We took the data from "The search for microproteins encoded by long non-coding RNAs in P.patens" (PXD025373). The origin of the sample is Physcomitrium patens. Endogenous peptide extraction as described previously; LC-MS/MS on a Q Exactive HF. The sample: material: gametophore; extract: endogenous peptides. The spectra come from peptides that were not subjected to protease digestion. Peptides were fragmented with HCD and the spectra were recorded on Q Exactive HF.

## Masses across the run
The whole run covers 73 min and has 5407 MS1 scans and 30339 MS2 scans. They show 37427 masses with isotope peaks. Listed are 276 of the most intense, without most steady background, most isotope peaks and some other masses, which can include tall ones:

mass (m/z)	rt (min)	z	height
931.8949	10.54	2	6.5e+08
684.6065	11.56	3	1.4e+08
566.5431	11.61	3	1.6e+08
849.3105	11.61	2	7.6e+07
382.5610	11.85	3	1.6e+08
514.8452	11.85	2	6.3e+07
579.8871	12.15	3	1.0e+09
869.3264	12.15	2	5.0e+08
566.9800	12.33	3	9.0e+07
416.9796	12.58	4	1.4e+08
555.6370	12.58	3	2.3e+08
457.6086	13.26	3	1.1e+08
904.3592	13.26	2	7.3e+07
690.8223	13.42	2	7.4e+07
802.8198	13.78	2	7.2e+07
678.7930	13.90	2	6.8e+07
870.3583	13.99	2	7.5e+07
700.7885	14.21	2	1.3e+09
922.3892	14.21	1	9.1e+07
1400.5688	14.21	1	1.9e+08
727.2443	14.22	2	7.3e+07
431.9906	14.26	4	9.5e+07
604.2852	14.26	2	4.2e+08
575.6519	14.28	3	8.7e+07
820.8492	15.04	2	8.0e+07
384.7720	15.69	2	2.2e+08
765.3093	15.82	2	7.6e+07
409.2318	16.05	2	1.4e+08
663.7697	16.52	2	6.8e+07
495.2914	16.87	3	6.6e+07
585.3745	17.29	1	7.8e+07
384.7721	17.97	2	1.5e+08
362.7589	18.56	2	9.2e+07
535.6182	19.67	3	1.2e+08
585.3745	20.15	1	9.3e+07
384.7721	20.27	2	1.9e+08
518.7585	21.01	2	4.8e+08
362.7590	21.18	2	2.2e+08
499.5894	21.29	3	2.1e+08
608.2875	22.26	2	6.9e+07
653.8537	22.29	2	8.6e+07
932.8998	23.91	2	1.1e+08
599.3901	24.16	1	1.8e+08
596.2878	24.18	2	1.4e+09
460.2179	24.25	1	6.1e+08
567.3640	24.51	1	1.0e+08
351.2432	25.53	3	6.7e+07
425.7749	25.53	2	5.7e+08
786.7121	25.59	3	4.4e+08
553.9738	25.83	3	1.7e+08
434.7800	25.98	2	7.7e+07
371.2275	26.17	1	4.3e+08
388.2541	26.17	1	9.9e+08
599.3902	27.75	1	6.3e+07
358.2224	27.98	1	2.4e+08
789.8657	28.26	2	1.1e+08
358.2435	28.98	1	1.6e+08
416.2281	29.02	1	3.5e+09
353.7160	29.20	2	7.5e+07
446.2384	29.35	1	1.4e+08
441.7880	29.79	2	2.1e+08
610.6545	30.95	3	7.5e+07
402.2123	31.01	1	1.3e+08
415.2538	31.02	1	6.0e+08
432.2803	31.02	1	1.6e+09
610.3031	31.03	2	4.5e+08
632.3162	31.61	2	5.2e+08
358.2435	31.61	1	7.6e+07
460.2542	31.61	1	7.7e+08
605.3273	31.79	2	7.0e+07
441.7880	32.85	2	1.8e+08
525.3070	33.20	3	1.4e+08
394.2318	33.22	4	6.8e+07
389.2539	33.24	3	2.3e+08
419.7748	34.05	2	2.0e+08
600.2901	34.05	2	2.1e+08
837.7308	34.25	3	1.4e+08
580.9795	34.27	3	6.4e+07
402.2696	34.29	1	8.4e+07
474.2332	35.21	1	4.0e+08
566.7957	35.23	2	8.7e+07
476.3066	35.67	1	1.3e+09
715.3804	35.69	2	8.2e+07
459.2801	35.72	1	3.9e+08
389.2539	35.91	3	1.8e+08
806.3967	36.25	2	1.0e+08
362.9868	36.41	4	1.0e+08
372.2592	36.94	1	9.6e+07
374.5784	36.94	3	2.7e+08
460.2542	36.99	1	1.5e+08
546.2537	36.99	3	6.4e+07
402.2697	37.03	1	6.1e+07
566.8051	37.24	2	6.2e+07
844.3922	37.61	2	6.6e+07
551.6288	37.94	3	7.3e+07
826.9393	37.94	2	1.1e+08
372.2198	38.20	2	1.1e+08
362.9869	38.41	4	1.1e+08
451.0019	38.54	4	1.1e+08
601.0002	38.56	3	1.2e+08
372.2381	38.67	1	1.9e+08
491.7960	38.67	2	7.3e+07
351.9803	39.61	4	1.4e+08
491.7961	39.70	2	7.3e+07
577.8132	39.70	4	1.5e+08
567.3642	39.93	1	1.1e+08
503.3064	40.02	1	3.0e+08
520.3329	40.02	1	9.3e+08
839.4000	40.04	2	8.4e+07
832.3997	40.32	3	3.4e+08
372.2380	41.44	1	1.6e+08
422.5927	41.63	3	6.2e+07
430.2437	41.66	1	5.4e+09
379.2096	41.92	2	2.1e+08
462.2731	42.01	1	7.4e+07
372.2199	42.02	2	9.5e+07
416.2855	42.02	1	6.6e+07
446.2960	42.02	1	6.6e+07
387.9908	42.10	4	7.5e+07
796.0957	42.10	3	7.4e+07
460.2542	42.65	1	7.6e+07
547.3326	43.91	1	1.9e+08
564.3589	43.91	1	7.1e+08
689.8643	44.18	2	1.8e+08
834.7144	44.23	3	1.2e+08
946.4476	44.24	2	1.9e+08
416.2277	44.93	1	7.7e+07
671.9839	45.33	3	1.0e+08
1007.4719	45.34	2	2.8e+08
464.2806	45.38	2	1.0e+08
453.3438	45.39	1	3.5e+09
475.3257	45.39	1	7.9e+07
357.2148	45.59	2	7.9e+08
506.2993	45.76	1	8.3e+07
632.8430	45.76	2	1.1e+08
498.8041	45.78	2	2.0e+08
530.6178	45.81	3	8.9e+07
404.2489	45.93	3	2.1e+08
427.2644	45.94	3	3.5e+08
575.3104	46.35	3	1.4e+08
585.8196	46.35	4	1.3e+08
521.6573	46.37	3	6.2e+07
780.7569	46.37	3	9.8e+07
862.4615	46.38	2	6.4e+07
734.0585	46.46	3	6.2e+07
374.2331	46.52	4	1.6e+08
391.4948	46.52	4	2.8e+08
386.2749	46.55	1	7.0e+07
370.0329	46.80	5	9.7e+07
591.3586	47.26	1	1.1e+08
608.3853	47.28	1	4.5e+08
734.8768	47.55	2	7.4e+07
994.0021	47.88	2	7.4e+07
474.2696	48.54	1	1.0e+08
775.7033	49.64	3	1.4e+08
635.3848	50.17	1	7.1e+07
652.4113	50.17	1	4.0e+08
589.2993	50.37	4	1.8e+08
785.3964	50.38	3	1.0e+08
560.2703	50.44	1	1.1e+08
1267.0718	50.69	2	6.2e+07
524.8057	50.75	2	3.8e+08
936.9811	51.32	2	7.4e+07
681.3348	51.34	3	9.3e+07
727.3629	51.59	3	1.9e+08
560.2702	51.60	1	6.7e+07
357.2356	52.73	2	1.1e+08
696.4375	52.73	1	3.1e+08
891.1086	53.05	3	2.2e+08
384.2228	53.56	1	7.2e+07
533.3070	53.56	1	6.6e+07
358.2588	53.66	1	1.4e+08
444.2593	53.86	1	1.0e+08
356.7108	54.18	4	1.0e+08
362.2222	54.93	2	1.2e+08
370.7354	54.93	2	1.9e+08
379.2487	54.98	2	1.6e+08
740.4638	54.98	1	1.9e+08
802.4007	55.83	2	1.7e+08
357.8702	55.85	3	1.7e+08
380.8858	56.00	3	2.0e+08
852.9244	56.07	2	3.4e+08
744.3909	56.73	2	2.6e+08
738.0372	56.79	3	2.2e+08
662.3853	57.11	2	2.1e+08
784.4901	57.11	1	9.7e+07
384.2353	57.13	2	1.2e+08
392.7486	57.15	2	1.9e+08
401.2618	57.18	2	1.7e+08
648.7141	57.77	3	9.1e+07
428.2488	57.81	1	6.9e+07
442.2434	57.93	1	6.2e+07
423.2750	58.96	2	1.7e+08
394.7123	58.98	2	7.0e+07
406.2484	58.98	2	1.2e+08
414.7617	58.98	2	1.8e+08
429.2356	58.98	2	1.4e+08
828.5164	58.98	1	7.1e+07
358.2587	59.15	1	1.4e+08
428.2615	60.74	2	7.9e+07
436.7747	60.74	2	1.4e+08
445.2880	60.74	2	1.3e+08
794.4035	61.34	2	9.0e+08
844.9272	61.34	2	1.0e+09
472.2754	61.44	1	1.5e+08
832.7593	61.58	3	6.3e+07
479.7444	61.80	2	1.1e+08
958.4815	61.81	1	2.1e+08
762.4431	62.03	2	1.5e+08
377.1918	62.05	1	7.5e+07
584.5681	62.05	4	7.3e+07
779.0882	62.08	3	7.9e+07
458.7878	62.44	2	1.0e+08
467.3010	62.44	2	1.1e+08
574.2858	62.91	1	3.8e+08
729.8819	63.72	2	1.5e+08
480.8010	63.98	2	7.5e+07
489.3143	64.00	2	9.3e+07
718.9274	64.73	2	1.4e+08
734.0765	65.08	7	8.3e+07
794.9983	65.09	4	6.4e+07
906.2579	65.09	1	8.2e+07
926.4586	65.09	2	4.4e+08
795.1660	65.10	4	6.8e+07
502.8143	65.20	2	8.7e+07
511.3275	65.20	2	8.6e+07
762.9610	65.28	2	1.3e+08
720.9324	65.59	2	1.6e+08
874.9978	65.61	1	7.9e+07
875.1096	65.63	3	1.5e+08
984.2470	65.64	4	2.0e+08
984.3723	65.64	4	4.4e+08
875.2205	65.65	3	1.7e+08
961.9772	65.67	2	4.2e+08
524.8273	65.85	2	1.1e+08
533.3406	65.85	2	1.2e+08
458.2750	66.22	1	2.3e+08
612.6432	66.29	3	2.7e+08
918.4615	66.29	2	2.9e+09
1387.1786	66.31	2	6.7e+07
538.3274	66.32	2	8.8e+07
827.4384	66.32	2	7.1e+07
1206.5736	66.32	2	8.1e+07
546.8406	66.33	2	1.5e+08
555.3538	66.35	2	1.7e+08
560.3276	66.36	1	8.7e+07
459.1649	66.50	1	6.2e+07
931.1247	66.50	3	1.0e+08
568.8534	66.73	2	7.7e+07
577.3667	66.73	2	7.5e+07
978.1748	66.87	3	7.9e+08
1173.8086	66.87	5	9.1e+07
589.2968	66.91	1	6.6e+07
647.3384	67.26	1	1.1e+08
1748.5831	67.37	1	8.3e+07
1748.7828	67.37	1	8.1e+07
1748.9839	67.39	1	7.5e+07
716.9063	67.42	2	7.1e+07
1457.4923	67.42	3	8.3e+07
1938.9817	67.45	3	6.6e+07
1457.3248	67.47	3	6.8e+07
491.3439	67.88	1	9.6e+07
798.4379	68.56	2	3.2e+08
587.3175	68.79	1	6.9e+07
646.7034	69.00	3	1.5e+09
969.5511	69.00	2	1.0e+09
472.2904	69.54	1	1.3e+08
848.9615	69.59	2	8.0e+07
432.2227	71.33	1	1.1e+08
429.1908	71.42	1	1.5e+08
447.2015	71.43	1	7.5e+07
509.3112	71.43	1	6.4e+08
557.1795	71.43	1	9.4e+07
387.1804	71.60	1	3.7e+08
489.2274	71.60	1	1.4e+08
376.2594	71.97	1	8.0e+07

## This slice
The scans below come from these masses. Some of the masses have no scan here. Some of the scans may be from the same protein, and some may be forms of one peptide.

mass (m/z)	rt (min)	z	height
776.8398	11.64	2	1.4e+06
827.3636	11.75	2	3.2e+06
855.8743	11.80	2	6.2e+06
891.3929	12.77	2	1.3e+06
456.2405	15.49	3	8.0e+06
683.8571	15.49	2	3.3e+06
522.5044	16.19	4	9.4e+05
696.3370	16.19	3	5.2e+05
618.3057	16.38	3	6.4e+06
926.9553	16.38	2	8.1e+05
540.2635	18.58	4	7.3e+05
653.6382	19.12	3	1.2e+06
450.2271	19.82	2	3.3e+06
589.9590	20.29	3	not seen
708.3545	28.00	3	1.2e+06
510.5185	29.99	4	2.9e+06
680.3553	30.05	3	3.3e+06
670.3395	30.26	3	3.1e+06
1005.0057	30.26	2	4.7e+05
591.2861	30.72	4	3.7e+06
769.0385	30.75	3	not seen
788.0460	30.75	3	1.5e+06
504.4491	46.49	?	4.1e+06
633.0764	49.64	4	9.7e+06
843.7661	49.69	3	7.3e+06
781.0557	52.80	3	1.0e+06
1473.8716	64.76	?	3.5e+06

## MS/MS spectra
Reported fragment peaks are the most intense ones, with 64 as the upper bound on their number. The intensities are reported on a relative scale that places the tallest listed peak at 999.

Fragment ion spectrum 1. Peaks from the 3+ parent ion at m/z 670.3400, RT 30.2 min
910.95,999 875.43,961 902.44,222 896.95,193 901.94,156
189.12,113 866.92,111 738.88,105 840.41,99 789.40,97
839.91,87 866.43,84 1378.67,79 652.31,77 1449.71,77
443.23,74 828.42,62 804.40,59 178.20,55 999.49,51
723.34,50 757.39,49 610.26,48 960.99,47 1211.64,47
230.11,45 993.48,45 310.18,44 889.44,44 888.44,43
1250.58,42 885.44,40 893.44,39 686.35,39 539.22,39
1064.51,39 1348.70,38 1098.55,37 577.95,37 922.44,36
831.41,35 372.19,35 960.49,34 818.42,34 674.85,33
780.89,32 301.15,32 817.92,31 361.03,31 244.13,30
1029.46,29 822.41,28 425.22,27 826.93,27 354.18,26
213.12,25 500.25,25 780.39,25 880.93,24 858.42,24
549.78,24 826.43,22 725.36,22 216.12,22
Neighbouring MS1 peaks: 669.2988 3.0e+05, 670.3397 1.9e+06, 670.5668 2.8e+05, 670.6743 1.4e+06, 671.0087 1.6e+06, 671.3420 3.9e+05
Putative peptide: AATQAKDAAGNVLHQTGDAVA
Estimated confidence: 99%
Fragment annotation: y2 (189.12); b3 (244.13); b4 (372.19); b5 (443.23); b7 (686.35); b8 (757.39); b9 (828.42); b10 (885.44); b11 (999.49); b11++ (500.25); b12 (1098.55); b12++ (549.78); b13 (1211.64); b14 (1348.70); b14++ (674.85); b15++ (738.88); b16++ (789.40); b17++ (817.92); b18++ (875.43); b19++ (910.95); b20++ (960.49); b4-H2O (354.18); b5-H2O (425.22); b16-H2O++ (780.39); b16-NH3++ (780.89); b18-H2O++ (866.43); b18-NH3++ (866.92); b19-H2O++ (901.94); b19-NH3++ (902.44); int(TQ) (230.11); int(ATQ) (301.15); b17++ 13C (818.42); b20++ 13C (960.99)

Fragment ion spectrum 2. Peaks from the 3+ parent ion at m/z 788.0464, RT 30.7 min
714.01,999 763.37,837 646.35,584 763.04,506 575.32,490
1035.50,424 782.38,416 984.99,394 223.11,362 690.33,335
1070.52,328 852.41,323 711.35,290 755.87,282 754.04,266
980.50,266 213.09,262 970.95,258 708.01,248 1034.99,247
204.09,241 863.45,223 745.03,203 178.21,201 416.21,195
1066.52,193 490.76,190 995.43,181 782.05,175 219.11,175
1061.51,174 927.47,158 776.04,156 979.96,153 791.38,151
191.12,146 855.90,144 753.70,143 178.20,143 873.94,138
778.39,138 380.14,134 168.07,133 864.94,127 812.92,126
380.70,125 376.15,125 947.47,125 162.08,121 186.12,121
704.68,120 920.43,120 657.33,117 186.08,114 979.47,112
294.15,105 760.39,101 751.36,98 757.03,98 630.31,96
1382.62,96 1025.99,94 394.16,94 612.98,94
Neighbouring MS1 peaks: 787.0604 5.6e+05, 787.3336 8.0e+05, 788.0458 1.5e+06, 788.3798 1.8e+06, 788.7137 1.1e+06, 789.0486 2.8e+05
Putative peptide: [+42.0106]-STYDQTKEMAGKKAEETKAFG
Estimated confidence: 99%
Fragment annotation: y2 (223.11); y3 (294.15); y8 (852.41); y9 (980.50); y9++ (490.76); y15++ (812.92); y16++ (863.45); y17++ (927.47); y18++ (984.99); y19++ (1066.52); y19+++ (711.35); y20+++ (745.03); b3 (394.16); b8 (995.43); b12 (1382.62); b13++ (755.87); b14++ (791.38); b15++ (855.90); b16++ (920.43); b17++ (970.95); b18++ (1034.99); b19++ (1070.52); b2-H2O (213.09); b3-H2O (376.15); b18-H2O++ (1025.99); b19-H2O++ (1061.51); prec-H2O+++ (782.05); prec-NH3+++ (782.38); int(GK) (186.12); int(AF-CO) (191.12); int(AF) (219.11); int(TYD) (380.14); b18++ 13C (1035.50)

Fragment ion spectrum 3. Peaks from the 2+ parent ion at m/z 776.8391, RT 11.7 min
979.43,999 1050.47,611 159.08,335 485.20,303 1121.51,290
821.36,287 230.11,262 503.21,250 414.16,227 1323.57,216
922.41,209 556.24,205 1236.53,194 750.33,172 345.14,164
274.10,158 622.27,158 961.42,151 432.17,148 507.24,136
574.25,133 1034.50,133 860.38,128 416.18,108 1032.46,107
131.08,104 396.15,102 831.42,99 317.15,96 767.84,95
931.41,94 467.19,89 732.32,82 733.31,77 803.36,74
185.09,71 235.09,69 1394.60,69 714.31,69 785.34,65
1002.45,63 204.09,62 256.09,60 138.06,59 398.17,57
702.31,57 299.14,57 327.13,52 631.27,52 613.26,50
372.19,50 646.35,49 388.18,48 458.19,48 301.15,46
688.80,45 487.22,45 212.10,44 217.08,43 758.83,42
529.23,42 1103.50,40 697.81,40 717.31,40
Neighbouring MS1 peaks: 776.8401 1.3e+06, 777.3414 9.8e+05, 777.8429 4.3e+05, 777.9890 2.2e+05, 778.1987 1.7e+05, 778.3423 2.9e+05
Putative peptide: SAASDAAGTAQDKGSDT
Estimated confidence: 99%
Fragment annotation: y2 (235.09); y5 (507.24); y6 (622.27); y7 (750.33); y8 (821.36); y9 (922.41); y10 (979.43); y11 (1050.47); y12 (1121.51); y13 (1236.53); y14 (1323.57); y15 (1394.60); y15++ (697.81); b2 (159.08); b3 (230.11); b4 (317.15); b5 (432.17); b6 (503.21); b7 (574.25); b8 (631.27); b9 (732.32); b10 (803.36); b11 (931.41); b16++ (717.31); y2-H2O (217.08); y7-NH3 (733.31); y10-H2O (961.42); y11-H2O (1032.46); y12-H2O (1103.50); y15-H2O++ (688.80); b3-H2O (212.10); b4-H2O (299.14); b5-H2O (414.16); b6-H2O (485.20); b7-H2O (556.24); b8-H2O (613.26); b9-H2O (714.31); b10-H2O (785.34); a2 (131.08); prec-H2O++ (767.84); int(ASD-H2O) (256.09); int(ASD) (274.10); int(TAQ) (301.15); int(AASD) (345.14); int(QDK) (372.19); int(DKGS) (388.18); int(TAQD) (416.18)

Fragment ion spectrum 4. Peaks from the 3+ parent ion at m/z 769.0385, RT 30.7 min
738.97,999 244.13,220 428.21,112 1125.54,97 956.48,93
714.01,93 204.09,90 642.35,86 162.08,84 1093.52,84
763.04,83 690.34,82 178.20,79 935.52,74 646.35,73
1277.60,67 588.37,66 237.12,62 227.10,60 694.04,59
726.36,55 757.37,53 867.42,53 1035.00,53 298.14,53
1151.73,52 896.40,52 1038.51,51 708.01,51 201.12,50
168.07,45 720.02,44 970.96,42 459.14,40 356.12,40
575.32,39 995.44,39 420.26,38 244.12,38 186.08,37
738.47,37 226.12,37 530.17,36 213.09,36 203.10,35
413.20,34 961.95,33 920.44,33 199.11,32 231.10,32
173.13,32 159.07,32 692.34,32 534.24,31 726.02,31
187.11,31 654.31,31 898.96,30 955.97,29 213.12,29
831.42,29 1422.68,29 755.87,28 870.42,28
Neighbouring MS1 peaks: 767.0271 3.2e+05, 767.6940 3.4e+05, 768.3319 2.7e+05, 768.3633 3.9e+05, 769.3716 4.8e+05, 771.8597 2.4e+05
Relative to scan 2, the neutral mass is about 57.02 Da lighter. Shared peaks include that scan's b8, b13++, b16++, b17++ and b18++. Moved by the same mass, divided by the ion's charge: that scan's y3 to 237.12 (y2 here), y17++ to 898.96 (y16++ here), y18++ to 956.48 (y17++ here), y19+++ to 692.34 (y18+++ here), y20+++ to 726.02 (y19+++ here).
Putative peptide: [+42.0106]-STYDQTKEMAGKKAEETKAF
Estimated confidence: 90%
Fragment annotation: y2 (237.12); y16++ (898.96); y17++ (956.48); y18+++ (692.34); y19+++ (726.02); b2 (231.10); b8 (995.44); b13++ (755.87); b16++ (920.44); b17++ (970.96); b18++ (1035.00); y13-NH3 (1422.68); b2-H2O (213.09); b17-H2O++ (961.95); a2 (203.10); prec-H2O+++ (763.04); y19+++ 13C (726.36)

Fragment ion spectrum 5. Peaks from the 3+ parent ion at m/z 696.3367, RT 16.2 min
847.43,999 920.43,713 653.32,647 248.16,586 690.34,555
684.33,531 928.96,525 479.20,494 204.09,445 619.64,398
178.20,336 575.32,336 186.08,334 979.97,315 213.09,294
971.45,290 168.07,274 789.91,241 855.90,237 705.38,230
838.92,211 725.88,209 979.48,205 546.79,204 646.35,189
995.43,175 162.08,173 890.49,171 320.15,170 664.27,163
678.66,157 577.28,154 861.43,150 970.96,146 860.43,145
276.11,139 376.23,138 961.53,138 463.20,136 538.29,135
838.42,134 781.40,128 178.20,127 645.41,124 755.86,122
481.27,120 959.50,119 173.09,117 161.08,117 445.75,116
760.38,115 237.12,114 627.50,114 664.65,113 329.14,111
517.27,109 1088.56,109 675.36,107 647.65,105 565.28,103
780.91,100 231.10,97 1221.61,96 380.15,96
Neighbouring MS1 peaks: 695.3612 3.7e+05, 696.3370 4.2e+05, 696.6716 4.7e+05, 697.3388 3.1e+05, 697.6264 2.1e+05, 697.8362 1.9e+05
Against scan 4, this peptide measures about 218.11 Da lighter. The peaks in common include that scan's b2, b8, b13++, b16++ and b17++. Shifted by that mass, divided by the ion's charge: that scan's y16++ to 789.91 (y14++ here), y17++ to 847.43 (y15++ here), y18+++ to 619.64 (y16+++ here), y19+++ to 653.32 (y17+++ here).
Putative peptide: [+42.0106]-STYDQTKEMAGKKAEETK
Estimated confidence: 99%
Fragment annotation: y2 (248.16); y5 (577.28); y6 (705.38); y8 (890.49); y8++ (445.75); y9 (961.53); y9++ (481.27); y10++ (546.79); y11 (1221.61); y12++ (675.36); y13++ (725.88); y14++ (789.91); y15++ (847.43); y15+++ (565.28); y16++ (928.96); y16+++ (619.64); y17++ (979.48); y17+++ (653.32); b2 (231.10); b8 (995.43); b13++ (755.86); b15++ (855.90); b16++ (920.43); b17++ (970.96); y14-H2O++ (780.91); y14-NH3++ (781.40); y15-H2O++ (838.42); y15-NH3++ (838.92); b2-H2O (213.09); prec-H2O+++ (690.34); int(TYD) (380.15); b17++ 13C (971.45); y17++ 13C (979.97)

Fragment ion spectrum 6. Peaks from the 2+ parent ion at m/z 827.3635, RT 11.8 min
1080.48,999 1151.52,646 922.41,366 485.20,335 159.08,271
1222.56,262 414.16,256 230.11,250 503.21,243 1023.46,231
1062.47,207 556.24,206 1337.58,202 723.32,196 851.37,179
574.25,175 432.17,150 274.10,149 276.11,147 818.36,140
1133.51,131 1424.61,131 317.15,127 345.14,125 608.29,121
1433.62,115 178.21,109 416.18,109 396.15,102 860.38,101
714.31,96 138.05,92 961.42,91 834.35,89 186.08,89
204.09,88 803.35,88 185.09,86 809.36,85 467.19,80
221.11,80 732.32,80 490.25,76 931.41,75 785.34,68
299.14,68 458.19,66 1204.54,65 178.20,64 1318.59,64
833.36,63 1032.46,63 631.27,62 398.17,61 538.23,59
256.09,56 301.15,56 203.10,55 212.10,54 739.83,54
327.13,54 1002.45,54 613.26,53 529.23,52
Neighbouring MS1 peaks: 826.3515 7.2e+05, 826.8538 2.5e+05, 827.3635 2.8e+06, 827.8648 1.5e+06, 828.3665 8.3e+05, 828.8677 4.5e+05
Relative to scan 3, this peptide measures about 101.05 Da heavier. Shared peaks include that scan's b4, b5, b6, b7, b8, b9, b10 and b11. Shifted by that mass: scan 3's y5 to 608.29 (y6 here), y6 to 723.32 (y7 here), y7 to 851.37 (y8 here), y8 to 922.41 (y9 here), y9 to 1023.46 (y10 here).
Putative peptide: SAASDAAGTAQDKGSDTT
Estimated confidence: 99%
Fragment annotation: y2 (221.11); y6 (608.29); y7 (723.32); y8 (851.37); y9 (922.41); y10 (1023.46); y11 (1080.48); y12 (1151.52); y13 (1222.56); y14 (1337.58); y15 (1424.61); b2 (159.08); b3 (230.11); b4 (317.15); b5 (432.17); b6 (503.21); b7 (574.25); b8 (631.27); b9 (732.32); b10 (803.35); b11 (931.41); b15 (1318.59); b16 (1433.62); y2-H2O (203.10); y8-H2O (833.36); y8-NH3 (834.35); y11-H2O (1062.47); y12-H2O (1133.51); y13-H2O (1204.54); b3-H2O (212.10); b4-H2O (299.14); b5-H2O (414.16); b6-H2O (485.20); b7-H2O (556.24); b8-H2O (613.26); b9-H2O (714.31); b10-H2O (785.34); prec-H2O++ (818.36); int(ASD-H2O) (256.09); int(ASD) (274.10); int(TAQ) (301.15); int(AASD) (345.14); int(TAQD) (416.18)

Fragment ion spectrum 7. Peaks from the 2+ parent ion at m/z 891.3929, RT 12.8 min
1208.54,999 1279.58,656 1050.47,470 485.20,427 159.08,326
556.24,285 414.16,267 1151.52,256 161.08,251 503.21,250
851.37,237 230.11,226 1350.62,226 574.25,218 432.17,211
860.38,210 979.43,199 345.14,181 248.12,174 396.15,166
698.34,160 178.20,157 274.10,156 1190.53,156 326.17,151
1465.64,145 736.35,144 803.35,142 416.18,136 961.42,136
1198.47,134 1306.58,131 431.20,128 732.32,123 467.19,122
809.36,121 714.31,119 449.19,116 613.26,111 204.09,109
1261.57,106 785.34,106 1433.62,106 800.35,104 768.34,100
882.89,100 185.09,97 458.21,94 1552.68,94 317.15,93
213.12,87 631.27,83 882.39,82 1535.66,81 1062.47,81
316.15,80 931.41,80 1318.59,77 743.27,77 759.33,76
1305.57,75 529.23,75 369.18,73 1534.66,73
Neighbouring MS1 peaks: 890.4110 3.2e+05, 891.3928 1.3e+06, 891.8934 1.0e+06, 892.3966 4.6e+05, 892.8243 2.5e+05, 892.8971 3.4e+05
Relative to scan 6, the neutral mass is about 128.06 Da heavier. Shared peaks include scan 6's b6, b7, b8, b9, b10, b11, b15 and b16. Shifted by that mass: that scan's y6 to 736.35 (y8 here), y7 to 851.37 (y9 here), y8 to 979.43 (y10 here), y9 to 1050.47 (y11 here), y10 to 1151.52 (y12 here).
Putative peptide: SAASDAAGTAQDKGSDTTGA
Estimated confidence: 99%
Fragment annotation: y3 (248.12); y8 (736.35); y9 (851.37); y10 (979.43); y11 (1050.47); y12 (1151.52); y13 (1208.54); y14 (1279.58); y15 (1350.62); y16 (1465.64); y17 (1552.68); b2 (159.08); b3 (230.11); b4 (317.15); b5 (432.17); b6 (503.21); b7 (574.25); b8 (631.27); b9 (732.32); b10 (803.35); b11 (931.41); b15 (1318.59); b16 (1433.62); b17 (1534.66); y10-H2O (961.42); y13-H2O (1190.53); y14-H2O (1261.57); b5-H2O (414.16); b6-H2O (485.20); b7-H2O (556.24); b8-H2O (613.26); b9-H2O (714.31); b10-H2O (785.34); b18-H2O++ (809.36); prec-H2O++ (882.39); int(ASD) (274.10); int(AASD) (345.14); int(TAQD) (416.18); prec-H2O++ 13C (882.89); b17 13C (1535.66)

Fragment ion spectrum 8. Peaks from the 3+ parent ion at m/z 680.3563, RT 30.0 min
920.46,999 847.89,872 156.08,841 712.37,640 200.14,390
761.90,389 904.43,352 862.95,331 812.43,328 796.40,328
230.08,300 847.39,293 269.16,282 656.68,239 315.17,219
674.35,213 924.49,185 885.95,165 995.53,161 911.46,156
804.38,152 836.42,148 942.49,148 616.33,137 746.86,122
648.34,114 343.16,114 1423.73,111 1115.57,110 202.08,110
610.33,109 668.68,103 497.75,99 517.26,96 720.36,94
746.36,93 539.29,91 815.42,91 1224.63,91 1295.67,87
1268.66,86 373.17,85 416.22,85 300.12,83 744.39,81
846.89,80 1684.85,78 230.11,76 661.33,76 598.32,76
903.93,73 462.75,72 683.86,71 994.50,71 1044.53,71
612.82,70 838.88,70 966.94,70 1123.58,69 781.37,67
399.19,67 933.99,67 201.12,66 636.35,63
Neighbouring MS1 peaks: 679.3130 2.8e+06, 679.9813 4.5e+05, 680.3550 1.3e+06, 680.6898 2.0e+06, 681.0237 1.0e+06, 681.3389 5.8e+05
Putative peptide: AKDTTVGAATQAKDAAGNVLH
Estimated confidence: 99%
Fragment annotation: y1 (156.08); y2 (269.16); y5 (539.29); y6 (610.33); y8 (796.40); y9 (924.49); y9++ (462.75); y10 (995.53); y11 (1123.58); y12 (1224.63); y12++ (612.82); y13 (1295.67); y13++ (648.34); y14++ (683.86); y15 (1423.73); y15++ (712.37); y16++ (761.90); y17++ (812.43); y18++ (862.95); y19++ (920.46); y20+++ (656.68); b2 (200.14); b3 (315.17); b4 (416.22); b5 (517.26); b6 (616.33); b8 (744.39); b9 (815.42); b11 (1044.53); b12 (1115.57); b18++ (836.42); b19++ (885.95); b20++ (942.49); y19-H2O++ (911.46); b4-NH3 (399.19); b6-H2O (598.32); b20-NH3++ (933.99); prec-H2O+++ (674.35); int(TV) (201.12); int(TQ) (230.11)

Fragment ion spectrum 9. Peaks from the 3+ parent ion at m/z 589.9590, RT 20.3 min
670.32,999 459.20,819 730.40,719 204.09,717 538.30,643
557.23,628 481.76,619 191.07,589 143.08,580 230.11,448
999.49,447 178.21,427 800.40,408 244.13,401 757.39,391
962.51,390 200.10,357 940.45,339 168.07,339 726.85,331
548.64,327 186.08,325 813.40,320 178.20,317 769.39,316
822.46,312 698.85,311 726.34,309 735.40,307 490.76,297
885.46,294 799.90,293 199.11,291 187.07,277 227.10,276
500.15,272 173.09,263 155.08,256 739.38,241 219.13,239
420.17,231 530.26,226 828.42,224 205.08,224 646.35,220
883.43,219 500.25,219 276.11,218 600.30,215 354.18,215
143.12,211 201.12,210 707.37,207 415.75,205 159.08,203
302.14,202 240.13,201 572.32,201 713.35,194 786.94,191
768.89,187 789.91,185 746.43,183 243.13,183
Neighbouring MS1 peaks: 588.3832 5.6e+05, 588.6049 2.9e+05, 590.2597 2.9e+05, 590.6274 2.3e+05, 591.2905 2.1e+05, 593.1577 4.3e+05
Against scan 1, the neutral mass is about 241.14 Da lighter. The peaks in common include that scan's b3, b8, b9, b11 and b11++.
Putative peptide: AATQAKDAAGNVLHQTGD
Estimated confidence: 99%
Fragment annotation: y2 (191.07); y4 (420.17); y5 (557.23); y6 (670.32); y7 (769.39); y8 (883.43); y9 (940.45); y14++ (698.85); y16++ (813.40); b2 (143.08); b3 (244.13); b8 (757.39); b9 (828.42); b11 (999.49); b11++ (500.25); b4-H2O (354.18); b8-H2O (739.38); int(AAG) (200.10)

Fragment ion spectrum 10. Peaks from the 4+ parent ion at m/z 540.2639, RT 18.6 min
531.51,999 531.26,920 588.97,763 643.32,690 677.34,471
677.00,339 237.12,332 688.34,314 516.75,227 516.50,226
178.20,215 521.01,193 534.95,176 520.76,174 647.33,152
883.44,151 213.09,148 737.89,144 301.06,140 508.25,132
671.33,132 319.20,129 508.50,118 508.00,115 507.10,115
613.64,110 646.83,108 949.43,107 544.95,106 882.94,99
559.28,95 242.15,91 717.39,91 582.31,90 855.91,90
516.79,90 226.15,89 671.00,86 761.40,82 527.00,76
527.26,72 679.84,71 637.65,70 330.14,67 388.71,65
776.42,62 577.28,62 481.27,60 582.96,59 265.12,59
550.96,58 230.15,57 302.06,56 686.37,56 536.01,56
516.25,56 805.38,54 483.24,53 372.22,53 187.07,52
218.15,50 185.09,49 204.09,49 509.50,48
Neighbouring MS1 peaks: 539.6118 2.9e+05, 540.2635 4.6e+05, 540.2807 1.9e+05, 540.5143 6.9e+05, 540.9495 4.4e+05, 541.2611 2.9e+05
Against scan 5, this peptide measures about 71.04 Da heavier. Shared peaks include that scan's b15++. Moved by the same mass, divided by the ion's charge: that scan's y2 to 319.20 (y3 here), y6 to 776.42 (y7 here), y8++ to 481.27 (y9++ here), y9++ to 516.79 (y10++ here), y10++ to 582.31 (y11++ here).
Putative peptide: [+42.0106]-STYDQTKEMAGKKAEETKA
Estimated confidence: 99%
Fragment annotation: y2 (218.15); y3 (319.20); y5 (577.28); y7 (776.42); y7++ (388.71); y9++ (481.27); y10++ (516.79); y11++ (582.31); y12++ (646.83); y14++ (761.40); y16++ (882.94); y16+++ (588.97); y17+++ (643.32); y18+++ (677.00); y18++++ (508.00); b15++ (855.91); b2-H2O (213.09); y18++++ 13C (508.25); y18++++ 13C2 (508.50); y12++ 13C (647.33); y18+++ 13C (677.34); y16++ 13C (883.44)

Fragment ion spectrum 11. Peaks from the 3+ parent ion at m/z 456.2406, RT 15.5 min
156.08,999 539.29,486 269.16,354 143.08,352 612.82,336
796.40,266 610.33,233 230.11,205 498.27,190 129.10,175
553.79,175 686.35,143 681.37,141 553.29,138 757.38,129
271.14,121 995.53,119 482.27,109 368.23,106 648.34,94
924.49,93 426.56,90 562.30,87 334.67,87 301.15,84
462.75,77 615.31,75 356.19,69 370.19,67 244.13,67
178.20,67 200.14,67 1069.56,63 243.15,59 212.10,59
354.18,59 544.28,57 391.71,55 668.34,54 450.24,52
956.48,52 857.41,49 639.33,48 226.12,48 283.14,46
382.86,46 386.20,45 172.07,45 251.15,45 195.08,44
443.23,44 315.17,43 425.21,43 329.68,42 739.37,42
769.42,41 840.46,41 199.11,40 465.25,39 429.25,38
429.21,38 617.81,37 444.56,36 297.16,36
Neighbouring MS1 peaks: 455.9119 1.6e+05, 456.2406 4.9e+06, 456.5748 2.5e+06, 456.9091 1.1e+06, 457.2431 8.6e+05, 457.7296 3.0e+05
Against scan 9, the neutral mass is about 401.16 Da lighter. Shared peaks include that scan's b2, b3 and b8. Shifted by that mass: scan 9's y5 to 156.08 (y1 here), y6 to 269.16 (y2 here), y7 to 368.23 (y3 here), y8 to 482.27 (y4 here), y9 to 539.29 (y5 here).
Putative peptide: AATQAKDAAGNVLH
Estimated confidence: 99%
Fragment annotation: y1 (156.08); y2 (269.16); y3 (368.23); y4 (482.27); y5 (539.29); y6 (610.33); y7 (681.37); y8 (796.40); y9 (924.49); y9++ (462.75); y10 (995.53); y10++ (498.27); y11++ (562.30); y12++ (612.82); y13++ (648.34); b2 (143.08); b3 (244.13); b5 (443.23); b7 (686.35); b8 (757.38); y2-H2O (251.15); y4-NH3 (465.25); y6-NH3++ (297.16); y11-H2O++ (553.29); y11-NH3++ (553.79); y13-H2O++ (639.33); b3-H2O (226.12); b4-H2O (354.18); b5-H2O (425.21); b7-H2O (668.34); b7-H2O++ (334.67); b8-H2O (739.37); b8-H2O++ (370.19); prec-H2O+++ (450.24); int(GN) (172.07); int(AK) (200.14); int(TQ-H2O) (212.10); int(TQ) (230.11); int(GNV) (271.14); int(ATQ-H2O) (283.14); int(ATQ) (301.15); int(AKD) (315.17); int(AKDA) (386.20); int(TQAK) (429.25)

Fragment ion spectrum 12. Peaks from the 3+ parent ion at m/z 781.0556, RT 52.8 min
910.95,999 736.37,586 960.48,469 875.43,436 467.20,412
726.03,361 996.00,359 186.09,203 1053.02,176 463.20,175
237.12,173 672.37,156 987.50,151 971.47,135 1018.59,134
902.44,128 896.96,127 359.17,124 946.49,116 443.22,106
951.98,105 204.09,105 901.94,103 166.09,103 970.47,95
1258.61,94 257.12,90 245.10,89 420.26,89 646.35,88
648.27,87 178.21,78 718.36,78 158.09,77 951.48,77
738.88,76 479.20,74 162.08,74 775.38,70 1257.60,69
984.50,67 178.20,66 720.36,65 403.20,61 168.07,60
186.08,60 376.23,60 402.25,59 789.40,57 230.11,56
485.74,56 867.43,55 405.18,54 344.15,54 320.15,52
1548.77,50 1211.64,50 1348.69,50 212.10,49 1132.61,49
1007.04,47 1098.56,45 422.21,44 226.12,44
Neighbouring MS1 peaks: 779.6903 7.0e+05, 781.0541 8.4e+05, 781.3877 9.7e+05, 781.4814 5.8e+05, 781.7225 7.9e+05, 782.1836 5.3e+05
Compared with scan 1, this peptide measures about 332.15 Da heavier. Shared peaks include that scan's b12, b13, b14, b15++, b16++, b18++, b19++ and b20++.
Putative peptide: AATQAKDAAGNVLHQTGDAVANAF
Estimated confidence: 99%
Fragment annotation: y1 (166.09); y2 (237.12); y4 (422.21); b12 (1098.56); b13 (1211.64); b14 (1348.69); b15++ (738.88); b16++ (789.40); b18++ (875.43); b19++ (910.95); b20++ (960.48); b21++ (996.00); b22++ (1053.02); y4-NH3 (405.18); y14-NH3++ (720.36); b3-H2O (226.12); b10-H2O (867.43); b19-H2O++ (901.94); b19-NH3++ (902.44); b20-H2O++ (951.48); b20-NH3++ (951.98); prec-NH3+++ (775.38); int(AN-CO) (158.09); int(AN) (186.09); int(TQ-H2O) (212.10); int(TQ) (230.11); int(ANA) (257.12)

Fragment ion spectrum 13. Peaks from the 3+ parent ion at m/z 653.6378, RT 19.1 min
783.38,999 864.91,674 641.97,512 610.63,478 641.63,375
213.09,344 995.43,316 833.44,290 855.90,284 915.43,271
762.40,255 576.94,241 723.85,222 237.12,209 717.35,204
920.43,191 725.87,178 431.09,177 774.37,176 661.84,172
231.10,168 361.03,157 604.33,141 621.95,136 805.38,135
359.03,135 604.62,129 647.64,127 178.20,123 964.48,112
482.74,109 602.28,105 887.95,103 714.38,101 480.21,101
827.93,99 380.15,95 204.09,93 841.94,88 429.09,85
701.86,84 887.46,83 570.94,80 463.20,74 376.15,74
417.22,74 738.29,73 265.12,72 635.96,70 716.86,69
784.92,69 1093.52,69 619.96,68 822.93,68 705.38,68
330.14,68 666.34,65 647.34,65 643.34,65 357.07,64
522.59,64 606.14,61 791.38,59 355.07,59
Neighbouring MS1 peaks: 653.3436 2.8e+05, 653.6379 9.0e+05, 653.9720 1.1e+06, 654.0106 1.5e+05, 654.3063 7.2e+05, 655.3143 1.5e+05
Against scan 5, the neutral mass is about 128.10 Da lighter. Shared peaks include scan 5's b2, b8, b15++ and b16++. Shifted by that mass, divided by the ion's charge: that scan's y8 to 762.40 (y7 here), y9 to 833.44 (y8 here), y9++ to 417.22 (y8++ here), y10++ to 482.74 (y9++ here), y11 to 1093.52 (y10 here).
Putative peptide: [+42.0106]-STYDQTKEMAGKKAEET
Estimated confidence: 99%
Fragment annotation: y6 (705.38); y7 (762.40); y8 (833.44); y8++ (417.22); y9 (964.48); y9++ (482.74); y10 (1093.52); y12++ (661.84); y13++ (725.87); y14++ (783.38); y14+++ (522.59); y15++ (864.91); y15+++ (576.94); y16++ (915.43); y16+++ (610.63); b2 (231.10); b6 (738.29); b8 (995.43); b14++ (791.38); b15++ (855.90); b16++ (920.43); y13-H2O++ (716.86); y13-NH3++ (717.35); y14-H2O++ (774.37); b2-H2O (213.09); b3-H2O (376.15); prec-H2O+++ (647.64); int(TY-CO) (237.12); int(TY) (265.12); int(TYD) (380.15)

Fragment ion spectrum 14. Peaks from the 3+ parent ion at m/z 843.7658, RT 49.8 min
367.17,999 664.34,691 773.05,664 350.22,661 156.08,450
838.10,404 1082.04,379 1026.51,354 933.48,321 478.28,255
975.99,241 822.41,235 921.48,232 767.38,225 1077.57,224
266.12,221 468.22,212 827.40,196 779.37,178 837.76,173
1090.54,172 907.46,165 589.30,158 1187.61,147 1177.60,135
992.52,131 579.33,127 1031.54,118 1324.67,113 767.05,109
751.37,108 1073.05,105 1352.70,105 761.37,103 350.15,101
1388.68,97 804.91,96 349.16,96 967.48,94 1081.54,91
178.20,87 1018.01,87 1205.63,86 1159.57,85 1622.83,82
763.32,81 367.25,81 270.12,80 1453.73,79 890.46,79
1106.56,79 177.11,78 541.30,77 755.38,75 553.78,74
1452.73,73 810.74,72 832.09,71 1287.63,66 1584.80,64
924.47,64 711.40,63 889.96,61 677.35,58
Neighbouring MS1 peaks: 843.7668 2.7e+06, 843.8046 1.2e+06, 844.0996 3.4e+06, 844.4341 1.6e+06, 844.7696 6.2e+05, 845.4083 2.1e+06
Putative peptide: VLHQTGDAVANAFQGLKDPVTPNH
Estimated confidence: 99%
Fragment annotation: y1 (156.08); y2 (270.12); y3 (367.17); y4 (468.22); y6 (664.34); y7 (779.37); y8 (907.46); y10 (1077.57); y11 (1205.63); y12 (1352.70); y15++ (804.91); y17++ (889.96); y19++ (975.99); y20++ (1026.51); y21++ (1090.54); y22+++ (773.05); y23+++ (810.74); b3 (350.22); b4 (478.28); b5 (579.33); b7 (751.37); b8 (822.41); b9 (921.48); b10 (992.52); b11 (1106.56); b11++ (553.78); b12 (1177.60); b12++ (589.30); b13 (1324.67); b14 (1452.73); b15++ (755.38); b16 (1622.83); b18++ (933.48); b20++ (1031.54); b23++ (1187.61); y3-H2O (349.16); y3-NH3 (350.15); y19-NH3++ (967.48); y20-NH3++ (1018.01); y21-H2O++ (1081.54); b18-H2O++ (924.47); b21-H2O++ (1073.05); prec-H2O+++ (837.76); prec-NH3+++ (838.10); int(HQ) (266.12); y17++ 13C (890.46); b14 13C (1453.73)

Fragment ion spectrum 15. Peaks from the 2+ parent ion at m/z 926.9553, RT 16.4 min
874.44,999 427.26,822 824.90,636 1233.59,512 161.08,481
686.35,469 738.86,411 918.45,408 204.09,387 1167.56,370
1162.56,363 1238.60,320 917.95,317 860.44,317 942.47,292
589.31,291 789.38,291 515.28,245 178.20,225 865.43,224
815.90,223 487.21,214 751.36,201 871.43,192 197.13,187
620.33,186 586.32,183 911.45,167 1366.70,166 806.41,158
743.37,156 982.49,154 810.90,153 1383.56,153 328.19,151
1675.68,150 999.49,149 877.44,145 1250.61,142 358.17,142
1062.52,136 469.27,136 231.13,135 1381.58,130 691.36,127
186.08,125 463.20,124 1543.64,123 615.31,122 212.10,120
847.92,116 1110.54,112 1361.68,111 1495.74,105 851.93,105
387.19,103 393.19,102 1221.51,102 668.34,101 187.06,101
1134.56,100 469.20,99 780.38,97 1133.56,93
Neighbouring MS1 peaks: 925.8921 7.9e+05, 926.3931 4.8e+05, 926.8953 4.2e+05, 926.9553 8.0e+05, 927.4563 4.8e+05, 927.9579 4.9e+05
Putative peptide: GTAQEKAGGAAGYAKDTAVS
Estimated confidence: 99%
Fragment annotation: y6 (620.33); y7 (691.36); y9 (911.45); y10 (982.49); y12 (1110.54); y13 (1167.56); y14 (1238.60); y15 (1366.70); y16 (1495.74); y18++ (847.92); b4 (358.17); b5 (487.21); b6 (615.31); b7 (686.35); b8 (743.37); b10 (871.43); b11 (942.47); b12 (999.49); b13 (1162.56); b14 (1233.59); b15 (1361.68); b16++ (738.86); b17++ (789.38); b18++ (824.90); b19++ (874.44); b3-H2O (212.10); b5-H2O (469.20); b7-H2O (668.34); b17-H2O++ (780.38); b18-H2O++ (815.90); b19-H2O++ (865.43); a13 (1134.56); prec-H2O++ (917.95); prec-NH3++ (918.45); int(DTAV) (387.19)

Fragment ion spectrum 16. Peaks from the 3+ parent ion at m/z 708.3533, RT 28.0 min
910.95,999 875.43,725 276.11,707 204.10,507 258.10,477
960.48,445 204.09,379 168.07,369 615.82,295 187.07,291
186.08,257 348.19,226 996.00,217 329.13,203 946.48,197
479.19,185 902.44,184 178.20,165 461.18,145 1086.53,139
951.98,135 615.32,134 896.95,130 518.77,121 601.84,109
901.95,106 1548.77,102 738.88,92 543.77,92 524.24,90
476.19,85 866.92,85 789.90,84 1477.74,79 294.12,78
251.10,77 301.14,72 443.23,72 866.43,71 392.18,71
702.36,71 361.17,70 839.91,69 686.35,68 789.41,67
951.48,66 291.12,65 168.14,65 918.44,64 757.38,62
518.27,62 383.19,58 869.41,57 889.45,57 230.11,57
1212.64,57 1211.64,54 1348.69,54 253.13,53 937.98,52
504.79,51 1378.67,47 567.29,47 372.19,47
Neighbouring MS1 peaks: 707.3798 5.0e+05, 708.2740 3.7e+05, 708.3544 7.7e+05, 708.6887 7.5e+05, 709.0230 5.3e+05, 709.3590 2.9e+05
Relative to scan 1, this peptide measures about 114.04 Da heavier. Recurring here: scan 1's b8, b13, b14, b15++, b16++, b18++, b19++ and b20++.
Putative peptide: AATQAKDAAGNVLHQTGDAVAN
Estimated confidence: 99%
Fragment annotation: y2 (204.10); b4 (372.19); b5 (443.23); b7 (686.35); b8 (757.38); b13 (1211.64); b14 (1348.69); b15++ (738.88); b16++ (789.41); b18++ (875.43); b19++ (910.95); b20++ (960.48); b21++ (996.00); y2-NH3 (187.07); b18-H2O++ (866.43); b18-NH3++ (866.92); b19-H2O++ (901.95); b19-NH3++ (902.44); b20-H2O++ (951.48); b20-NH3++ (951.98); int(TQ) (230.11); b16++ 13C (789.90); b13 13C (1212.64)
Apparently also in the isolation window: AAADSAPAVDPAPASEPVEETK (3+), giving y6 (702.36); b10 (869.41); y8 (918.44); y10 (1086.53)

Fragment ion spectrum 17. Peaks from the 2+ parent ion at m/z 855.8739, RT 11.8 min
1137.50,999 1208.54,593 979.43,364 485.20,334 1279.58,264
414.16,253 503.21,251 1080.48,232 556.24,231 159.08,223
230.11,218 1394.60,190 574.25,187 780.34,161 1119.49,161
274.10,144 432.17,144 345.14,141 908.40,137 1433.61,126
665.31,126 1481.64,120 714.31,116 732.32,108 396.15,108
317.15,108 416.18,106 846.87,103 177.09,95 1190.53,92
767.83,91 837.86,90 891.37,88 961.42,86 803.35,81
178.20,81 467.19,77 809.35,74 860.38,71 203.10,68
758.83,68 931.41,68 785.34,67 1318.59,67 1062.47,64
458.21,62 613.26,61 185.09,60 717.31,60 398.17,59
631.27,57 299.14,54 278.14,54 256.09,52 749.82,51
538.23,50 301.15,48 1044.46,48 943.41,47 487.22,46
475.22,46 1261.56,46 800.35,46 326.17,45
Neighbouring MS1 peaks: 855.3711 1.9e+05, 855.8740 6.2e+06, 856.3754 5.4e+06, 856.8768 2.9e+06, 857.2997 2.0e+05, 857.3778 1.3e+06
Against scan 6, this peptide measures about 57.02 Da heavier. Shared peaks include scan 6's b6, b7, b8, b9, b10, b11, b15 and b16. Moved by the same mass: scan 6's y2 to 278.14 (y3 here), y6 to 665.31 (y7 here), y7 to 780.34 (y8 here), y8 to 908.40 (y9 here), y9 to 979.43 (y10 here).
Putative peptide: SAASDAAGTAQDKGSDTTG
Estimated confidence: 99%
Fragment annotation: y2 (177.09); y3 (278.14); y7 (665.31); y8 (780.34); y9 (908.40); y10 (979.43); y11 (1080.48); y12 (1137.50); y13 (1208.54); y14 (1279.58); y15 (1394.60); y16 (1481.64); b2 (159.08); b3 (230.11); b4 (317.15); b5 (432.17); b6 (503.21); b7 (574.25); b8 (631.27); b9 (732.32); b10 (803.35); b11 (931.41); b15 (1318.59); b16 (1433.61); b16++ (717.31); b17++ (767.83); y9-NH3 (891.37); y10-H2O (961.42); y11-H2O (1062.47); y12-H2O (1119.49); y13-H2O (1190.53); y14-H2O (1261.56); b4-H2O (299.14); b5-H2O (414.16); b6-H2O (485.20); b7-H2O (556.24); b8-H2O (613.26); b9-H2O (714.31); b10-H2O (785.34); b17-H2O++ (758.83); b18-H2O++ (809.35); a6 (475.22); prec-H2O++ (846.87); int(TT-H2O) (185.09); int(TT) (203.10); int(ASD-H2O) (256.09); int(ASD) (274.10); int(TAQ) (301.15); int(AASD) (345.14); int(TAQD) (416.18)

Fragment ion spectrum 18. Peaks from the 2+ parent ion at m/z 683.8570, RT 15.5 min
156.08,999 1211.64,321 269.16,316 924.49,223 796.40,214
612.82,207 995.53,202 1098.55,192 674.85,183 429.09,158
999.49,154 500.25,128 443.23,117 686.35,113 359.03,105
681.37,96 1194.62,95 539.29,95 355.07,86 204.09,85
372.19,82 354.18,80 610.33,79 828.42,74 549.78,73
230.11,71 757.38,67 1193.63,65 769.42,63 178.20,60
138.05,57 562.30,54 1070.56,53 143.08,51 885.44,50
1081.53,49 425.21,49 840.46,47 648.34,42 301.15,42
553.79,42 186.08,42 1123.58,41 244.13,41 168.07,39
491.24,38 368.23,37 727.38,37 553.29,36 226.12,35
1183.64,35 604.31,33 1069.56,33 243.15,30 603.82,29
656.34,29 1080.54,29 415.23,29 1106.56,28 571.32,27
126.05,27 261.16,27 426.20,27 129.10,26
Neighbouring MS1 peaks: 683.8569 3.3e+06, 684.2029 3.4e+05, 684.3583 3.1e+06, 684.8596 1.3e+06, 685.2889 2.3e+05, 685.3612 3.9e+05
Same neutral mass as scan 11, in a different charge state and at about the same time. Shared peaks include that scan's y6, y7, y8, y9, y10, y11++, y12++ and y13++.
Putative peptide: AATQAKDAAGNVLH
Estimated confidence: 99%
Fragment annotation: y1 (156.08); y2 (269.16); y3 (368.23); y5 (539.29); y6 (610.33); y7 (681.37); y8 (796.40); y9 (924.49); y10 (995.53); y11 (1123.58); y11++ (562.30); y12++ (612.82); y13++ (648.34); b2 (143.08); b3 (244.13); b4 (372.19); b5 (443.23); b6 (571.32); b7 (686.35); b8 (757.38); b9 (828.42); b10 (885.44); b11 (999.49); b11++ (500.25); b12 (1098.55); b12++ (549.78); b13 (1211.64); y11-NH3 (1106.56); y11-H2O++ (553.29); y11-NH3++ (553.79); y12-H2O++ (603.82); b3-H2O (226.12); b4-H2O (354.18); b5-H2O (425.21); b5-NH3 (426.20); b11-H2O++ (491.24); b12-H2O (1080.54); b12-NH3 (1081.53); b13-H2O (1193.63); b13-NH3 (1194.62); a5 (415.23); a12 (1070.56); a13 (1183.64); prec-H2O++ (674.85); int(TQ) (230.11); int(ATQ) (301.15); y12-H2O++ 13C (604.31)

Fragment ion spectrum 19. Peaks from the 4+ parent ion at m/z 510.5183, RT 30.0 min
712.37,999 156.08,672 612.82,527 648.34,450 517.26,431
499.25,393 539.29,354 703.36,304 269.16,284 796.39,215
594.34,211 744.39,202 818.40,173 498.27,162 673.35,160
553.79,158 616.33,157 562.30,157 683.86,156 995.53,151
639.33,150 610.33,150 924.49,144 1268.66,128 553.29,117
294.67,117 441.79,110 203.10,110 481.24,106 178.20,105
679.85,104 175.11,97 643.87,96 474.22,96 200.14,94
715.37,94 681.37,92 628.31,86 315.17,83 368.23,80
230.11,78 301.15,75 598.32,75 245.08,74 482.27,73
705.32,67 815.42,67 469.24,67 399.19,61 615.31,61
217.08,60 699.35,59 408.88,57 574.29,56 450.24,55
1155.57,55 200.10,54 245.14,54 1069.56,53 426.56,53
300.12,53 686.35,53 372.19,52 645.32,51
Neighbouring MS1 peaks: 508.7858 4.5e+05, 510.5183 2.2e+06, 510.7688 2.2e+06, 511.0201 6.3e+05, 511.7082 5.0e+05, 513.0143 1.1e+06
The same neutral mass as scan 8, at another charge and at about the same time. The peaks in common include scan 8's y6, y8, y9, y10, y12++, y13++, y14++ and y15++.
Putative peptide: AKDTTVGAATQAKDAAGNVLH
Estimated confidence: 99%
Fragment annotation: y1 (156.08); y2 (269.16); y3 (368.23); y4 (482.27); y5 (539.29); y6 (610.33); y7 (681.37); y8 (796.39); y9 (924.49); y10 (995.53); y10++ (498.27); y11++ (562.30); y12++ (612.82); y12+++ (408.88); y13++ (648.34); y14++ (683.86); y15++ (712.37); b2 (200.14); b3 (315.17); b5 (517.26); b6 (616.33); b7 (673.35); b8 (744.39); b9 (815.42); b14++ (679.85); b15++ (715.37); y11-H2O++ (553.29); y11-NH3++ (553.79); y13-H2O++ (639.33); y15-H2O++ (703.36); b4-NH3 (399.19); b5-H2O (499.25); b6-H2O (598.32); int(TT-CO) (175.11); int(QA) (200.10); int(TT) (203.10); int(DT) (217.08); int(TQ) (230.11); int(ATQ) (301.15); int(AATQ) (372.19)

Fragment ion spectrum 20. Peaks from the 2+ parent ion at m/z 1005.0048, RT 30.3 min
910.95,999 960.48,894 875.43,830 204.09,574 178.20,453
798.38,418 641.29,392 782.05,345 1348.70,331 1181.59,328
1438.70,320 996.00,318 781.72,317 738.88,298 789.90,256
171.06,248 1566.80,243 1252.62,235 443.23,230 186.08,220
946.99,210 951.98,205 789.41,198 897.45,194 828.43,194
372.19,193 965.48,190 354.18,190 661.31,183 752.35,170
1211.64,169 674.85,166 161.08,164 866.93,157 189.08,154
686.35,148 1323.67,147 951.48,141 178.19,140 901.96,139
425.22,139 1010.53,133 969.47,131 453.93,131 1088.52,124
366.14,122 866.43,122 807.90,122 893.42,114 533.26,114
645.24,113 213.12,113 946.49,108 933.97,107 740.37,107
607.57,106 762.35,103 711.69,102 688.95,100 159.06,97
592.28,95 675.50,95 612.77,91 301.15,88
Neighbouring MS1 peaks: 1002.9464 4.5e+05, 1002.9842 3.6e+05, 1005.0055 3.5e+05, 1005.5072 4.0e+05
The same neutral mass as scan 1, in a different charge state and at about the same time. Recurring here: that scan's b13, b14, b14++, b15++, b16++, b18++, b19++ and b20++.
Putative peptide: AATQAKDAAGNVLHQTGDAVA
Estimated confidence: 99%
Fragment annotation: y6 (533.26); y7 (661.31); y8 (798.38); y10 (1010.53); y12 (1181.59); y14 (1323.67); y15 (1438.70); y16 (1566.80); y19++ (933.97); b4 (372.19); b5 (443.23); b7 (686.35); b9 (828.43); b13 (1211.64); b14 (1348.70); b14++ (674.85); b15++ (738.88); b16++ (789.41); b18++ (875.43); b19++ (910.95); b20++ (960.48); b4-H2O (354.18); b5-H2O (425.22); b18-H2O++ (866.43); b20-H2O++ (951.48); b20-NH3++ (951.98); prec-H2O++ (996.00); int(ATQ) (301.15); b16++ 13C (789.90); b18-H2O++ 13C (866.93)

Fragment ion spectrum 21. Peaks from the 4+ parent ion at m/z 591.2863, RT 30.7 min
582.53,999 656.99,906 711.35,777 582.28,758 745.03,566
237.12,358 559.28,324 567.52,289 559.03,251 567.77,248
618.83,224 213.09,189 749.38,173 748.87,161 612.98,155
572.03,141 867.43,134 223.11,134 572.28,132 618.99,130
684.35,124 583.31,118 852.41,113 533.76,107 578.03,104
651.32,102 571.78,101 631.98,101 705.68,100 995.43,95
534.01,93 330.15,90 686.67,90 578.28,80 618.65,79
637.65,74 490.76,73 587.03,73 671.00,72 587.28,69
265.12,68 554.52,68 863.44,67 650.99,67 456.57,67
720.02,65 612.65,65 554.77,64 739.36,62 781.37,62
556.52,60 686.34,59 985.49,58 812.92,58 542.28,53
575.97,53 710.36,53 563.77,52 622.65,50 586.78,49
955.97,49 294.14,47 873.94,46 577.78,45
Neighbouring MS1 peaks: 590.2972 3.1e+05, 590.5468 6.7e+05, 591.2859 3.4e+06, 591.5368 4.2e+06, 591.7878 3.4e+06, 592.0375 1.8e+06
The same neutral mass as scan 2, at another charge and at about the same time. Shared peaks include that scan's y2, y3, y8, y9++, y15++, y16++, y19+++ and y20+++.
Putative peptide: [+42.0106]-STYDQTKEMAGKKAEETKAFG
Estimated confidence: 99%
Fragment annotation: y2 (223.11); y3 (294.14); y7 (781.37); y8 (852.41); y9++ (490.76); y11++ (583.31); y12++ (618.83); y13++ (684.35); y13+++ (456.57); y14++ (748.87); y15++ (812.92); y15+++ (542.28); y16++ (863.44); y16+++ (575.97); y17+++ (618.65); y18+++ (656.99); y19+++ (711.35); y19++++ (533.76); y20+++ (745.03); y20++++ (559.03); b8 (995.43); b2-H2O (213.09); prec-H2O++++ (586.78); prec-NH3++++ (587.03); y19++++ 13C (534.01); y20++++ 13C (559.28); prec-NH3++++ 13C (587.28); y17+++ 13C (618.99); y14++ 13C (749.38)

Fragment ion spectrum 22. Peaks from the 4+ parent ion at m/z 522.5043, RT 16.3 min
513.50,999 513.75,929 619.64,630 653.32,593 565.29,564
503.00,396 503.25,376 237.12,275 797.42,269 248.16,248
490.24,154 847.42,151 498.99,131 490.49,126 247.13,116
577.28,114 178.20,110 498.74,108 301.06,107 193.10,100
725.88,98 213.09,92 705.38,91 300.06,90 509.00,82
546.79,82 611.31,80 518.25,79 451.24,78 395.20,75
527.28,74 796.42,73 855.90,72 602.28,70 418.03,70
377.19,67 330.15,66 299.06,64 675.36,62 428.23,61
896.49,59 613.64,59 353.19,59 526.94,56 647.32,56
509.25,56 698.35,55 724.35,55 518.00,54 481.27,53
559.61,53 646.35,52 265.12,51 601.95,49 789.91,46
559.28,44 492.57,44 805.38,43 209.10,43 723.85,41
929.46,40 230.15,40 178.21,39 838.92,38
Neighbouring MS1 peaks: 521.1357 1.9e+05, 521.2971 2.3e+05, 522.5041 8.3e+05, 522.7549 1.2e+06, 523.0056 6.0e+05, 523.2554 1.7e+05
The same neutral mass as scan 5, in a different charge state and at about the same time. The peaks in common include that scan's y10++, y12++, y13++, y14++, y15++, y15+++, y16+++ and y17+++.
Putative peptide: [+42.0106]-STYDQTKEMAGKKAEETK
Estimated confidence: 99%
Fragment annotation: y2 (248.16); y5 (577.28); y6 (705.38); y6++ (353.19); y9++ (481.27); y10++ (546.79); y11++ (611.31); y12++ (675.36); y13++ (725.88); y14++ (789.91); y14+++ (526.94); y15++ (847.42); y15+++ (565.29); y16+++ (619.64); y17+++ (653.32); y17++++ (490.24); b15++ (855.90); y2-H2O (230.15); y15-NH3++ (838.92); b2-H2O (213.09); prec-H2O++++ (518.00); prec-NH3++++ (518.25); y17++++ 13C (490.49); y14+++ 13C (527.28)

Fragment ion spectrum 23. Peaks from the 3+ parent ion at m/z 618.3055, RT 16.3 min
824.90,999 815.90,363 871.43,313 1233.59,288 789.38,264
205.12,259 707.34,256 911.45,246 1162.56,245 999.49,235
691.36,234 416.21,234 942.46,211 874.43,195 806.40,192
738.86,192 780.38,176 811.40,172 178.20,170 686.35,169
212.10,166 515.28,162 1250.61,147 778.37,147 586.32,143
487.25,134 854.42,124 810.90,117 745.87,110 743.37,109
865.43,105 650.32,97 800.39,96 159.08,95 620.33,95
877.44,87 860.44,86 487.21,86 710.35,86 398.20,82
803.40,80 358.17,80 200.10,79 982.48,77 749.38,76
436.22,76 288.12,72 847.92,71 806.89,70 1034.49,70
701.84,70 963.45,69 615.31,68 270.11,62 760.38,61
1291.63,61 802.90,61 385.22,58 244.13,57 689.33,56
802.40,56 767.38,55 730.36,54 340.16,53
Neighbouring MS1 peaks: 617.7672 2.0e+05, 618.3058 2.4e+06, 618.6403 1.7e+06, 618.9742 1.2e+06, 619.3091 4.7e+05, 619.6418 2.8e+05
The same neutral mass as scan 15, at another charge and at about the same time. The peaks in common include that scan's b17++, b18++, b19++, y6, y7, y9, y10 and y18++.
Putative peptide: GTAQEKAGGAAGYAKDTAVS
Estimated confidence: 99%
Fragment annotation: y2 (205.12); y6 (620.33); y7 (691.36); y8 (854.42); y9 (911.45); y10 (982.48); y18++ (847.92); b2 (159.08); b4 (358.17); b5 (487.21); b6 (615.31); b7 (686.35); b8 (743.37); b9 (800.39); b10 (871.43); b10++ (436.22); b11 (942.46); b12 (999.49); b14 (1233.59); b16++ (738.86); b17++ (789.38); b18++ (824.90); b19++ (874.43); y17-H2O++ (803.40); b3-H2O (212.10); b4-H2O (340.16); b17-H2O++ (780.38); b18-H2O++ (815.90); b19-H2O++ (865.43); int(AQ) (200.10); int(KD) (244.13); int(DTA-H2O) (270.11); int(DTA) (288.12); int(AKDT) (416.21)

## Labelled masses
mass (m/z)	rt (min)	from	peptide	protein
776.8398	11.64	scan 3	SAASDAAGTAQDKGSDT	Uncharacterized protein (A9SU24)
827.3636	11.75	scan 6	SAASDAAGTAQDKGSDTT	Uncharacterized protein (A9SU24)
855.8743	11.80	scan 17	SAASDAAGTAQDKGSDTTG	Uncharacterized protein (A9SU24)
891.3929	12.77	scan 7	SAASDAAGTAQDKGSDTTGA	Uncharacterized protein (A9SU24)
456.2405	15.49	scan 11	AATQAKDAAGNVLH	Uncharacterized protein (A9SU24)
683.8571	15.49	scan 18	AATQAKDAAGNVLH	Uncharacterized protein (A9SU24)
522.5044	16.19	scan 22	[+42.0106]-STYDQTKEMAGKKAEETK	Uncharacterized protein (A9SU24)
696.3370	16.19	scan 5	[+42.0106]-STYDQTKEMAGKKAEETK	Uncharacterized protein (A9SU24)
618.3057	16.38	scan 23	GTAQEKAGGAAGYAKDTAVS	Uncharacterized protein (A9SU24)
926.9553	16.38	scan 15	GTAQEKAGGAAGYAKDTAVS	Uncharacterized protein (A9SU24)
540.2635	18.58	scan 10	[+42.0106]-STYDQTKEMAGKKAEETKA	Uncharacterized protein (A9SU24)
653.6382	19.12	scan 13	[+42.0106]-STYDQTKEMAGKKAEET	Uncharacterized protein (A9SU24)
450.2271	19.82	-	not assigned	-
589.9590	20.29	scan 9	AATQAKDAAGNVLHQTGD	Uncharacterized protein (A9SU24)
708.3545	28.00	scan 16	AATQAKDAAGNVLHQTGDAVAN	Uncharacterized protein (A9SU24)
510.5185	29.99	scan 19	AKDTTVGAATQAKDAAGNVLH	Uncharacterized protein (A9SU24)
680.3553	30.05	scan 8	AKDTTVGAATQAKDAAGNVLH	Uncharacterized protein (A9SU24)
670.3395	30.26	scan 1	AATQAKDAAGNVLHQTGDAVA	Uncharacterized protein (A9SU24)
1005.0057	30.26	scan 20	AATQAKDAAGNVLHQTGDAVA	Uncharacterized protein (A9SU24)
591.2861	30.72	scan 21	[+42.0106]-STYDQTKEMAGKKAEETKAFG	Uncharacterized protein (A9SU24)
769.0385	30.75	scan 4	[+42.0106]-STYDQTKEMAGKKAEETKAF	Uncharacterized protein (A9SU24)
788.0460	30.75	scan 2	[+42.0106]-STYDQTKEMAGKKAEETKAFG	Uncharacterized protein (A9SU24)
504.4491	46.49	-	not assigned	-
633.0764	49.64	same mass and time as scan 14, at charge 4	VLHQTGDAVANAFQGLKDPVTPNH	Uncharacterized protein (A9SU24)
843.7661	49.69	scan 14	VLHQTGDAVANAFQGLKDPVTPNH	Uncharacterized protein (A9SU24)
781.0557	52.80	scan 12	AATQAKDAAGNVLHQTGDAVANAF	Uncharacterized protein (A9SU24)
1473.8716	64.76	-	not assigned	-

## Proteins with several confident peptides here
- Scans 1, 2, 3, 4, 5, 6, 7, 8, 9, 10, 11, 12, 13, 14, 15, 16, 17, 18, 19, 20, 21, 22 and 23: 17 peptides of Uncharacterized protein (LOC112289949, A9SU24). These scans cover residues 2-22, 60-79 and 147-208 of its 208 residues.